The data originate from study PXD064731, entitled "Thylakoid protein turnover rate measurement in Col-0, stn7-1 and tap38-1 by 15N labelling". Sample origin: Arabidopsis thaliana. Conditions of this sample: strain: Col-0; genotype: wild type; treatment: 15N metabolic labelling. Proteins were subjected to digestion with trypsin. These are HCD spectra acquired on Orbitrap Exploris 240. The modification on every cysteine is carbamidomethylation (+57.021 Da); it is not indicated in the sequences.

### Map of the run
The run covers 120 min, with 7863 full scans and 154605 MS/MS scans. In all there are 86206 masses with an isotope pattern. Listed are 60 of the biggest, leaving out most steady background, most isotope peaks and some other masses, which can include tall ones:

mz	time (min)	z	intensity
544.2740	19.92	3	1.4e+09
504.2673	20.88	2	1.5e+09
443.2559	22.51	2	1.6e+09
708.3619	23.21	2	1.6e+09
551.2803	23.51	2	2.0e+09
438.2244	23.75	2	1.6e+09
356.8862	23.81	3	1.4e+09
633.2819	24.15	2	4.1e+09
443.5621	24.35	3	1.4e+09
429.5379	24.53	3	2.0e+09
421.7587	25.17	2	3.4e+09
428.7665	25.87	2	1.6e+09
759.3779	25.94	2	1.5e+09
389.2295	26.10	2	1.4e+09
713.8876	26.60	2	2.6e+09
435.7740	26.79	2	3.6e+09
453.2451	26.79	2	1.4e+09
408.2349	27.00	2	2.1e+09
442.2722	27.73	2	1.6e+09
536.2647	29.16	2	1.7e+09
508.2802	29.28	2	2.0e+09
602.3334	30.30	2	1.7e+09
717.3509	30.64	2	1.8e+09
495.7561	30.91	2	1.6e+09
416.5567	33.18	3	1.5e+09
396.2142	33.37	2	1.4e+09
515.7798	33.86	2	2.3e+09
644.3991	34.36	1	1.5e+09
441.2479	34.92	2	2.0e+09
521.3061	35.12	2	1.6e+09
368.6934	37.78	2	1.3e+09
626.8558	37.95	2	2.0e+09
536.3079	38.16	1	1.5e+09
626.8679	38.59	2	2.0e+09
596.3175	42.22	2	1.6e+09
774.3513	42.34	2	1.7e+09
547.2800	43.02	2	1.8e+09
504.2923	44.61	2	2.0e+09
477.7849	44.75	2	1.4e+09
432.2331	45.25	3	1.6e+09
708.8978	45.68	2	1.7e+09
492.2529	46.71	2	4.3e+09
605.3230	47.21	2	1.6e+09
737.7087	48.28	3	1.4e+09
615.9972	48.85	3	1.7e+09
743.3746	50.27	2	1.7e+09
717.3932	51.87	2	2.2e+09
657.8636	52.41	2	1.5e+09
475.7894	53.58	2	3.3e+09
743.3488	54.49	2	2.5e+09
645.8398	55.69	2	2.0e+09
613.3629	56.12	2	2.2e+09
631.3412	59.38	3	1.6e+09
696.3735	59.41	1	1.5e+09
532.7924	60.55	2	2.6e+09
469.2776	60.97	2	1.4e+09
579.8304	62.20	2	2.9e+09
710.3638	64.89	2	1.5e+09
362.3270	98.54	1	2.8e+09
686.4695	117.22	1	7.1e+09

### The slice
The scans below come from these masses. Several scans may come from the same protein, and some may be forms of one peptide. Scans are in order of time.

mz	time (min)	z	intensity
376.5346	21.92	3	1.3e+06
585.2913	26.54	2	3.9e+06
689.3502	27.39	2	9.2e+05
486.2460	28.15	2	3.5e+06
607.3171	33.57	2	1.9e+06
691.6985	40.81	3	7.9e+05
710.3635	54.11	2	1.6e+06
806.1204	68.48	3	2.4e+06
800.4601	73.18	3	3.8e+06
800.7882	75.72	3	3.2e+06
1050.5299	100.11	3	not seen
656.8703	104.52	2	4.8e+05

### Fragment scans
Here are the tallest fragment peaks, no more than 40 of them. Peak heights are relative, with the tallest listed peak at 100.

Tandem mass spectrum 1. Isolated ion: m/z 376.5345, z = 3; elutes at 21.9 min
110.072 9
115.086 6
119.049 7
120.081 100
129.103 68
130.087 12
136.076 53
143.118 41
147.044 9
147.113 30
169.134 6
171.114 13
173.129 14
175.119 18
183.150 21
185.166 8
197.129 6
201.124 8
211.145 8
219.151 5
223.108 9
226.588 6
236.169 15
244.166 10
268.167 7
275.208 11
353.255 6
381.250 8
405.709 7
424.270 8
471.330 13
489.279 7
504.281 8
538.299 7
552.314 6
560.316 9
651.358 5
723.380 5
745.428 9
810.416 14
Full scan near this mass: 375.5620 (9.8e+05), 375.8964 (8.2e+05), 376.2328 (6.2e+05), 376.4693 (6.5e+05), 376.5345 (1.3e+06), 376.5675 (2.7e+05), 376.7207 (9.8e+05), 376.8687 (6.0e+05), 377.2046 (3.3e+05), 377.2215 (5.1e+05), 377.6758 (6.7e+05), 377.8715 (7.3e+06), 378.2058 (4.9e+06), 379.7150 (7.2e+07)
Putative peptide: FGISYAEGKR - 99%
Source protein: Probable aldo-keto reductase 4 (At1g60710, Q93ZN2)
Ions assigned:
110.072 9 n/a
115.086 6 n/a
119.049 7 n/a
120.081 100 imm(F)
129.103 68 n/a
130.087 12 n/a
136.076 53 imm(Y)
143.118 41 n/a
147.044 9 n/a
147.113 30 n/a
169.134 6 n/a
171.114 13 n/a
173.129 14 n/a
175.119 18 y1
183.150 21 n/a
185.166 8 n/a
197.129 6 n/a
201.124 8 n/a
211.145 8 n/a
219.151 5 n/a
223.108 9 n/a
226.588 6 n/a
236.169 15 n/a
244.166 10 n/a
268.167 7 n/a
275.208 11 n/a
353.255 6 n/a
381.250 8 n/a
405.709 7 y7^2
424.270 8 n/a
471.330 13 n/a
489.279 7 y4
504.281 8 n/a
538.299 7 n/a
552.314 6 n/a
560.316 9 y5
651.358 5 n/a
723.380 5 y6
745.428 9 n/a
810.416 14 y7

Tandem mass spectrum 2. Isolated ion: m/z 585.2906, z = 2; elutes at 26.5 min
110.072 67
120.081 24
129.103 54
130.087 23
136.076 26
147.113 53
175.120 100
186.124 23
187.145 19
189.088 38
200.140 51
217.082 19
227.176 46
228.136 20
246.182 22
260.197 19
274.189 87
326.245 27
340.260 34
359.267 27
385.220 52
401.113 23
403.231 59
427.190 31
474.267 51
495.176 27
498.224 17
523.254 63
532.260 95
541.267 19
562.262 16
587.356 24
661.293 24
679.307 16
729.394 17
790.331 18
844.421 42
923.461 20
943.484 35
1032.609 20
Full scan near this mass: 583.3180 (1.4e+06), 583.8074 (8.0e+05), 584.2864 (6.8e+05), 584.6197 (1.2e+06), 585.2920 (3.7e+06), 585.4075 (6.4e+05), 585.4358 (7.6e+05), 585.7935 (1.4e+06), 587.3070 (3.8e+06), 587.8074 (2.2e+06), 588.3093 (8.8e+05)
Putative peptide: no reliable match

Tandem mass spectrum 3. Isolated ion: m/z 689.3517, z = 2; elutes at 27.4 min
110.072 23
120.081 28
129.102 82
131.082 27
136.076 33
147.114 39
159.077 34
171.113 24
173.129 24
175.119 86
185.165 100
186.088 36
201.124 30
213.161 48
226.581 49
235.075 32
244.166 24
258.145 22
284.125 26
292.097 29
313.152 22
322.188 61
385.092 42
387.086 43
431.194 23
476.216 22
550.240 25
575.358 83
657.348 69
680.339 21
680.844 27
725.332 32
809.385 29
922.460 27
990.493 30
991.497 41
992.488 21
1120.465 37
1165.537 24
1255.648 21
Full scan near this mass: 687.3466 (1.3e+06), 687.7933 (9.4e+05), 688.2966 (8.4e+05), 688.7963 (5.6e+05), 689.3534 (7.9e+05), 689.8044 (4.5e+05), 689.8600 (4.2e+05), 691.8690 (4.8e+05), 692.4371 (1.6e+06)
Putative peptide: LVENLEKDDFR - 99%
Source protein: Probable aldo-keto reductase 4 (At1g60710, Q93ZN2)
Ions assigned:
110.072 23 n/a
120.081 28 imm(F)
129.102 82 n/a
131.082 27 n/a
136.076 33 n/a
147.114 39 n/a
159.077 34 n/a
171.113 24 n/a
173.129 24 n/a
175.119 86 y1
185.165 100 a2
186.088 36 n/a
201.124 30 n/a
213.161 48 b2
226.581 49 n/a
235.075 32 n/a
244.166 24 n/a
258.145 22 n/a
284.125 26 n/a
292.097 29 n/a
313.152 22 n/a
322.188 61 y2
385.092 42 n/a
387.086 43 n/a
431.194 23 n/a
476.216 22 n/a
550.240 25 n/a
575.358 83 n/a
657.348 69 n/a
680.339 21 y5
680.844 27 parent-NH3^2
725.332 32 n/a
809.385 29 y6
922.460 27 y7
990.493 30 n/a
991.497 41 n/a
992.488 21 n/a
1120.465 37 n/a
1165.537 24 y9
1255.648 21 n/a

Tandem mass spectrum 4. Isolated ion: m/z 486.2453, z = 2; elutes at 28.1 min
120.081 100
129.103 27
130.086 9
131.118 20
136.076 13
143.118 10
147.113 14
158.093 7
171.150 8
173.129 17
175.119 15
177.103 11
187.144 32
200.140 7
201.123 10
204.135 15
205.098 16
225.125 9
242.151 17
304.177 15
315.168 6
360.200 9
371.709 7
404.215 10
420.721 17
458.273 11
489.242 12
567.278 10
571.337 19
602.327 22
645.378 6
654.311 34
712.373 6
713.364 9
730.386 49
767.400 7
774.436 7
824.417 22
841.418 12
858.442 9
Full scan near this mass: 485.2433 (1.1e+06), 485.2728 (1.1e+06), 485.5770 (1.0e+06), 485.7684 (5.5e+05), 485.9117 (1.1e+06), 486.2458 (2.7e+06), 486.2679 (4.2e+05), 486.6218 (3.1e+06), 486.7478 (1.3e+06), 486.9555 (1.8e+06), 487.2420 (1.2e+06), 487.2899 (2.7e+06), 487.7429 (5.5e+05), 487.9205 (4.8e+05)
Against scan 1, this peptide measures about 156.11 Da lighter. Shifted by that mass: scan 1's y5 to 404.215 (y4 here), y6 to 567.278 (y5 here), y7 to 654.311 (y6 here).
Putative peptide: FGISYAEGK - 99%
Source protein: Probable aldo-keto reductase 4 (At1g60710, Q93ZN2)
Ions assigned:
120.081 100 imm(F)
129.103 27 y1-H2O
130.086 9 y1-NH3
131.118 20 n/a
136.076 13 imm(Y)
143.118 10 n/a
147.113 14 y1
158.093 7 n/a
171.150 8 n/a
173.129 17 int(IS-CO)
175.119 15 n/a
177.103 11 a2
187.144 32 n/a
200.140 7 n/a
201.123 10 int(IS)
204.135 15 y2
205.098 16 b2
225.125 9 n/a
242.151 17 n/a
304.177 15 n/a
315.168 6 y3-H2O
360.200 9 n/a
371.709 7 n/a
404.215 10 y4
420.721 17 n/a
458.273 11 n/a
489.242 12 n/a
567.278 10 y5
571.337 19 n/a
602.327 22 n/a
645.378 6 n/a
654.311 34 y6
712.373 6 n/a
713.364 9 n/a
730.386 49 n/a
767.400 7 y7
774.436 7 n/a
824.417 22 y8
841.418 12 n/a
858.442 9 n/a

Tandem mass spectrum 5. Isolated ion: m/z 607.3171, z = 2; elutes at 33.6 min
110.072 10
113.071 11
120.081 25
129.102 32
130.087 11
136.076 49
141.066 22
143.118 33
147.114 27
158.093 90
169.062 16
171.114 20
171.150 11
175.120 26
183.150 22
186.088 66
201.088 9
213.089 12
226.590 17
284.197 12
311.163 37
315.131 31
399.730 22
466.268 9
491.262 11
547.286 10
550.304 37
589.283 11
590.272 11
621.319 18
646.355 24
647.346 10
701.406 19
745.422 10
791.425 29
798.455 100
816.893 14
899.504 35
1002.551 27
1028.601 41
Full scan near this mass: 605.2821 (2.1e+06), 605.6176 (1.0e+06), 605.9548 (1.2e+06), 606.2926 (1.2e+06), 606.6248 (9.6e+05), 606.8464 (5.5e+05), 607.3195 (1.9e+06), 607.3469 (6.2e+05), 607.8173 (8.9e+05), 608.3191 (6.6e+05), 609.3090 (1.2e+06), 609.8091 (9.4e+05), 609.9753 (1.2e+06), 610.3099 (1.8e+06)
Putative peptide: NAETPPLSAWK - 99%
Source protein: Probable aldo-keto reductase 4 (At1g60710, Q93ZN2)
Ions assigned:
110.072 10 n/a
113.071 11 n/a
120.081 25 n/a
129.102 32 y1-H2O
130.087 11 y1-NH3
136.076 49 n/a
141.066 22 n/a
143.118 33 n/a
147.114 27 y1
158.093 90 a2
169.062 16 b2-NH3
171.114 20 n/a
171.150 11 n/a
175.120 26 n/a
183.150 22 n/a
186.088 66 b2
201.088 9 int(AE)
213.089 12 n/a
226.590 17 n/a
284.197 12 n/a
311.163 37 n/a
315.131 31 b3
399.730 22 y7^2
466.268 9 int(PPLSA)
491.262 11 y4
547.286 10 n/a
550.304 37 n/a
589.283 11 n/a
590.272 11 n/a
621.319 18 n/a
646.355 24 n/a
647.346 10 n/a
701.406 19 y6
745.422 10 n/a
791.425 29 n/a
798.455 100 y7
816.893 14 n/a
899.504 35 y8
1002.551 27 n/a
1028.601 41 n/a

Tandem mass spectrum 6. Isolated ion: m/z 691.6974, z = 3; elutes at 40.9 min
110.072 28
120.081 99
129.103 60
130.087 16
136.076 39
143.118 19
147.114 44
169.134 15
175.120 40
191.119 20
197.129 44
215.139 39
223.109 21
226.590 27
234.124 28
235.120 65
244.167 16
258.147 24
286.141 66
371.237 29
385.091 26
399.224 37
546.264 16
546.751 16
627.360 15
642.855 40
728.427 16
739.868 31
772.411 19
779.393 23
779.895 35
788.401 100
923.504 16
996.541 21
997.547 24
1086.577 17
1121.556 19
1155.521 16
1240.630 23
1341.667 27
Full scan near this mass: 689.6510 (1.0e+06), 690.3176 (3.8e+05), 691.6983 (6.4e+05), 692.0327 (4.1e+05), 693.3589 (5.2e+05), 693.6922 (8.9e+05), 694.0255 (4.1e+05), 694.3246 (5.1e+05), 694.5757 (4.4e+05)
Putative peptide: N[+0.9840]GLLVPHTTTDQELQHLR - 85%
Source protein: Eukaryotic translation initiation factor 6-2 (EIF6-2, Q9M060)
Ions assigned:
110.072 28 imm(H)
120.081 99 n/a
129.103 60 n/a
130.087 16 n/a
136.076 39 n/a
143.118 19 n/a
147.114 44 n/a
169.134 15 n/a
175.120 40 y1
191.119 20 n/a
197.129 44 n/a
215.139 39 n/a
223.109 21 n/a
226.590 27 n/a
234.124 28 n/a
235.120 65 n/a
244.167 16 n/a
258.147 24 a3
286.141 66 b3
371.237 29 n/a
385.091 26 n/a
399.224 37 b4
546.264 16 n/a
546.751 16 n/a
627.360 15 n/a
642.855 40 n/a
728.427 16 n/a
739.868 31 y12^2
772.411 19 n/a
779.393 23 y13-H2O^2
779.895 35 y13-NH3^2
788.401 100 y13^2
923.504 16 y7
996.541 21 n/a
997.547 24 n/a
1086.577 17 n/a
1121.556 19 y9-H2O
1155.521 16 n/a
1240.630 23 y10
1341.667 27 y11

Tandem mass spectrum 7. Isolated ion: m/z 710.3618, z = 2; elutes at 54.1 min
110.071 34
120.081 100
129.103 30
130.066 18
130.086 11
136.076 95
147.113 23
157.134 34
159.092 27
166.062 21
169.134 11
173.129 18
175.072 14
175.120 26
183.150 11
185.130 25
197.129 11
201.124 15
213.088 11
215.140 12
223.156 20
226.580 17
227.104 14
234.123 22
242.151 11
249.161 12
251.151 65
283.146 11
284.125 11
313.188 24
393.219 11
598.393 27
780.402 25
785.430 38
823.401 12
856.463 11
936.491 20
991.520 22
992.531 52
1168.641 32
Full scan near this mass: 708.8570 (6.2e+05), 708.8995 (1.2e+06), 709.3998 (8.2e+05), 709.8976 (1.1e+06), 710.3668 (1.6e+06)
Putative peptide: PDATVLEVTFGDR - 70%
Source protein: ACT domain-containing protein ACR11 (ACR11, Q9FZ47), if the peptide is right
Ions assigned:
110.071 34 n/a
120.081 100 imm(F)
129.103 30 n/a
130.066 18 n/a
130.086 11 n/a
136.076 95 n/a
147.113 23 n/a
157.134 34 n/a
159.092 27 n/a
166.062 21 n/a
169.134 11 n/a
173.129 18 n/a
175.072 14 n/a
175.120 26 y1
183.150 11 n/a
185.130 25 n/a
197.129 11 n/a
201.124 15 n/a
213.088 11 b2
215.140 12 n/a
223.156 20 n/a
226.580 17 n/a
227.104 14 n/a
234.123 22 n/a
242.151 11 n/a
249.161 12 n/a
251.151 65 n/a
283.146 11 n/a
284.125 11 b3
313.188 24 n/a
393.219 11 n/a
598.393 27 n/a
780.402 25 n/a
785.430 38 n/a
823.401 12 y7
856.463 11 n/a
936.491 20 y8
991.520 22 n/a
992.531 52 n/a
1168.641 32 n/a

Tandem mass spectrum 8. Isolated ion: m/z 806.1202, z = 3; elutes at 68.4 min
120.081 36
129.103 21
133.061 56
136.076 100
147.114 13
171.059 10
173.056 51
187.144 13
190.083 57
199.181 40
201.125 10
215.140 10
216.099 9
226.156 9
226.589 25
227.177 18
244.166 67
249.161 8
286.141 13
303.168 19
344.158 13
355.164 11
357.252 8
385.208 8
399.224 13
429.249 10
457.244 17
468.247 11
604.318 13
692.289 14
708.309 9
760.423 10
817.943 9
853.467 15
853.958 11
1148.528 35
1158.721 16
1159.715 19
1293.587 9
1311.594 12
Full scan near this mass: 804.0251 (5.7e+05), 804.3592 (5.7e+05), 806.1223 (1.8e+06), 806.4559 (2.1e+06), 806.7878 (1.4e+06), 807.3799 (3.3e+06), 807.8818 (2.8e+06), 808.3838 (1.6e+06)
Putative peptide: LLGDVTIAN[+0.9840]GGVM[+15.9949]PNIHNLLLPK - 40% / LLGDVTIANGGVM[+15.9949]PNIHNLLLPK isolated at M+1 - 20% / LLGDVTIANGGVM[+15.9949]PN[+0.9840]IHNLLLPK - 10% / LLGDVTIANGGVM[+15.9949]PNIHN[+0.9840]LLLPK - 5%
Source protein: Histone H2A.6 (RAT5, Q9LD28) (or a close relative), if the peptide is right
Ions assigned (best match):
120.081 36 n/a
129.103 21 y1-H2O
133.061 56 n/a
136.076 100 n/a
147.114 13 y1
171.059 10 n/a
173.056 51 n/a
187.144 13 n/a
190.083 57 n/a
199.181 40 a2
201.125 10 n/a
215.140 10 n/a
216.099 9 n/a
226.156 9 y2-H2O
226.589 25 n/a
227.177 18 b2
244.166 67 y2
249.161 8 n/a
286.141 13 int(LGD)
303.168 19 n/a
344.158 13 n/a
355.164 11 n/a
357.252 8 y3
385.208 8 int(LGDV)
399.224 13 b4
429.249 10 n/a
457.244 17 n/a
468.247 11 n/a
604.318 13 n/a
692.289 14 n/a
708.309 9 n/a
760.423 10 n/a
817.943 9 n/a
853.467 15 n/a
853.958 11 n/a
1148.528 35 n/a
1158.721 16 y10
1159.715 19 y10 iso1
1293.587 9 n/a
1311.594 12 n/a

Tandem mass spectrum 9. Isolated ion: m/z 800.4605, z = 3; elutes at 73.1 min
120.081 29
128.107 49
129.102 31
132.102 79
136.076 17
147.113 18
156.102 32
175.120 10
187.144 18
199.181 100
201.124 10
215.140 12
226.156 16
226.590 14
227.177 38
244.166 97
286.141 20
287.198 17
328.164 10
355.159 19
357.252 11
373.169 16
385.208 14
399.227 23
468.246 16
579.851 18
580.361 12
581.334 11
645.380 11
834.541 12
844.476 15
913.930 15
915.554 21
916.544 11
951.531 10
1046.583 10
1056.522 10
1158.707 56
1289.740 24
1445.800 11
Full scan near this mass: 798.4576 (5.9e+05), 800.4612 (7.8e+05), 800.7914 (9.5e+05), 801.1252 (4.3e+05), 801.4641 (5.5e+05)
Putative peptide: LLGDVTIANGGVMPNIHNLLLPK - 90%
Source protein: Histone H2A.6 (RAT5, Q9LD28) (or a close relative)
Ions assigned:
120.081 29 n/a
128.107 49 n/a
129.102 31 y1-H2O
132.102 79 n/a
136.076 17 n/a
147.113 18 y1
156.102 32 n/a
175.120 10 n/a
187.144 18 int(TI-CO)
199.181 100 a2
201.124 10 int(VT)
215.140 12 int(TI)
226.156 16 y2-H2O
226.590 14 n/a
227.177 38 b2
244.166 97 y2
286.141 20 int(LGD)
287.198 17 n/a
328.164 10 int(NGGV)
355.159 19 n/a
357.252 11 y3
373.169 16 n/a
385.208 14 int(LGDV)
399.227 23 b4
468.246 16 n/a
579.851 18 y10^2
580.361 12 n/a
581.334 11 b6-H2O
645.380 11 y11^2
834.541 12 n/a
844.476 15 y16^2
913.930 15 n/a
915.554 21 n/a
916.544 11 n/a
951.531 10 y18^2
1046.583 10 n/a
1056.522 10 n/a
1158.707 56 y10
1289.740 24 y11
1445.800 11 n/a

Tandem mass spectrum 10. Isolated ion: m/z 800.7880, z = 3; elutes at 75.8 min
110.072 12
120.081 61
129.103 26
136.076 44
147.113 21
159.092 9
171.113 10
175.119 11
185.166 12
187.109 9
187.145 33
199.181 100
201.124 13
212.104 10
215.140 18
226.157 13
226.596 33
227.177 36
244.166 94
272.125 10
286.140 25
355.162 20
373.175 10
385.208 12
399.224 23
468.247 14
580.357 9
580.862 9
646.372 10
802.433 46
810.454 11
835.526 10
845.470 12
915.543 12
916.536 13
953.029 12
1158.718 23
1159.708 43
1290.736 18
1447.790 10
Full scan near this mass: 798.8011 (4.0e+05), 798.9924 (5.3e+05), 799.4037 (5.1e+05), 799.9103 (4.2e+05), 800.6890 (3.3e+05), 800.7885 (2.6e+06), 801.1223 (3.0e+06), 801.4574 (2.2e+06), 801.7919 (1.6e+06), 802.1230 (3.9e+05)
Putative peptide: LLGDVTIANGGVMPN[+0.9840]IHNLLLPK - 45% / LLGDVTIANGGVMPNIHN[+0.9840]LLLPK - 40%
Source protein: Histone H2A.6 (RAT5, Q9LD28) (or a close relative)
Ions assigned (best match):
110.072 12 imm(H)
120.081 61 n/a
129.103 26 y1-H2O
136.076 44 n/a
147.113 21 y1
159.092 9 n/a
171.113 10 n/a
175.119 11 n/a
185.166 12 n/a
187.109 9 n/a
187.145 33 n/a
199.181 100 a2
201.124 13 n/a
212.104 10 n/a
215.140 18 n/a
226.157 13 y2-H2O
226.596 33 n/a
227.177 36 b2
244.166 94 y2
272.125 10 int(GDV)
286.140 25 int(LGD)
355.162 20 n/a
373.175 10 int(GDVT)
385.208 12 int(LGDV)
399.224 23 b4
468.247 14 n/a
580.357 9 y10^2
580.862 9 y10^2 iso1
646.372 10 n/a
802.433 46 n/a
810.454 11 n/a
835.526 10 n/a
845.470 12 n/a
915.543 12 n/a
916.536 13 n/a
953.029 12 n/a
1158.718 23 n/a
1159.708 43 y10
1290.736 18 y11
1447.790 10 n/a

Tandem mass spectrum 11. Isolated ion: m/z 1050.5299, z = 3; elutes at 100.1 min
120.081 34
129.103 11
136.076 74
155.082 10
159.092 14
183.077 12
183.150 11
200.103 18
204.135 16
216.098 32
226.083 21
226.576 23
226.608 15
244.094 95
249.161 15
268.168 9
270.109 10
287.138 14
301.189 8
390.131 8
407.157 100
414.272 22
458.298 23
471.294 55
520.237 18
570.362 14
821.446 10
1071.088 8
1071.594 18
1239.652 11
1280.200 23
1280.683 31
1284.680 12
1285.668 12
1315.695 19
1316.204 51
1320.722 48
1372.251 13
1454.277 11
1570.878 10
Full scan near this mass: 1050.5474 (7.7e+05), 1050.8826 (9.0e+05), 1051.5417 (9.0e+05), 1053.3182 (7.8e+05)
Putative peptide: no reliable match

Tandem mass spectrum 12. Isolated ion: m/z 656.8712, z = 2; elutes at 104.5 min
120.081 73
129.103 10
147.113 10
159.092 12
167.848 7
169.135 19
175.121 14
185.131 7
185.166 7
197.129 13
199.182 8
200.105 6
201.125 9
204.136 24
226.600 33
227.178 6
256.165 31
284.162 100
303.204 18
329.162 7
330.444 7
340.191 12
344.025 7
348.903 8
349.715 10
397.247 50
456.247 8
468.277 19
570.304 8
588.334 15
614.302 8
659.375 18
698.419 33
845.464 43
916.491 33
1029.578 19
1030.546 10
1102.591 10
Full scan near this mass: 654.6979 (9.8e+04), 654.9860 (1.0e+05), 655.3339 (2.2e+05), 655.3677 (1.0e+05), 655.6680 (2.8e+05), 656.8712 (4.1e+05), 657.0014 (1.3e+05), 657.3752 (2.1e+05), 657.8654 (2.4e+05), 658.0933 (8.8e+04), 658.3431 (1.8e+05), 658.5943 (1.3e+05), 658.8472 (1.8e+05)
Putative peptide: [+42.0106]-AGLLAWAADVVGK - 99%
Source protein: Uncharacterized protein (AXX17_At5g15450, A0A178UCG8)
Ions assigned:
120.081 73 n/a
129.103 10 y1-H2O
147.113 10 y1
159.092 12 imm(W)
167.848 7 n/a
169.135 19 n/a
175.121 14 n/a
185.131 7 int(LA)
185.166 7 n/a
197.129 13 n/a
199.182 8 int(LL-CO)
200.105 6 n/a
201.125 9 n/a
204.136 24 y2
226.600 33 n/a
227.178 6 int(LL)
256.165 31 a3
284.162 100 b3
303.204 18 y3
329.162 7 int(AWA)
330.444 7 n/a
340.191 12 n/a
344.025 7 n/a
348.903 8 n/a
349.715 10 n/a
397.247 50 b4
456.247 8 n/a
468.277 19 n/a
570.304 8 n/a
588.334 15 y6
614.302 8 n/a
659.375 18 y7
698.419 33 n/a
845.464 43 y8
916.491 33 y9
1029.578 19 y10
1030.546 10 n/a
1102.591 10 n/a

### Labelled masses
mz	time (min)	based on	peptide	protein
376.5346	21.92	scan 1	FGISYAEGKR	At1g60710
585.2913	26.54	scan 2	not assigned	-
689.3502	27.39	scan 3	LVENLEKDDFR	At1g60710
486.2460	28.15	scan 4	FGISYAEGK	At1g60710
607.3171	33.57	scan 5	NAETPPLSAWK	At1g60710
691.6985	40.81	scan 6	N[+0.9840]GLLVPHTTTDQELQHLR	EIF6-2
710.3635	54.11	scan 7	PDATVLEVTFGDR (uncertain)	ACR11, if the peptide is right
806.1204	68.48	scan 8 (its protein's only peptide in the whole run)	LLGDVTIAN[+0.9840]GGVM[+15.9949]PNIHNLLLPK (only a guess)	RAT5 (or a close relative), if the peptide is right (rests on one peptide)
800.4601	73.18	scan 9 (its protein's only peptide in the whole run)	LLGDVTIANGGVMPNIHNLLLPK	RAT5 (or a close relative) (rests on one peptide)
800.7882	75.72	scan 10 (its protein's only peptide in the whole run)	LLGDVTIANGGVMPN[+0.9840]IHNLLLPK (site uncertain)	RAT5 (or a close relative) (rests on one peptide)
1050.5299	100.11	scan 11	not assigned	-
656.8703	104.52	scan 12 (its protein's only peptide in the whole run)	[+42.0106]-AGLLAWAADVVGK	Uncharacterized protein (A0A178UCG8) (rests on one peptide)

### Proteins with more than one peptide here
- Scans 1, 3, 4 and 5: 4 peptides of Probable aldo-keto reductase 4 (At1g60710, Q93ZN2). These scans cover residues 90-99, 222-232 and 333-343 of its 345 residues.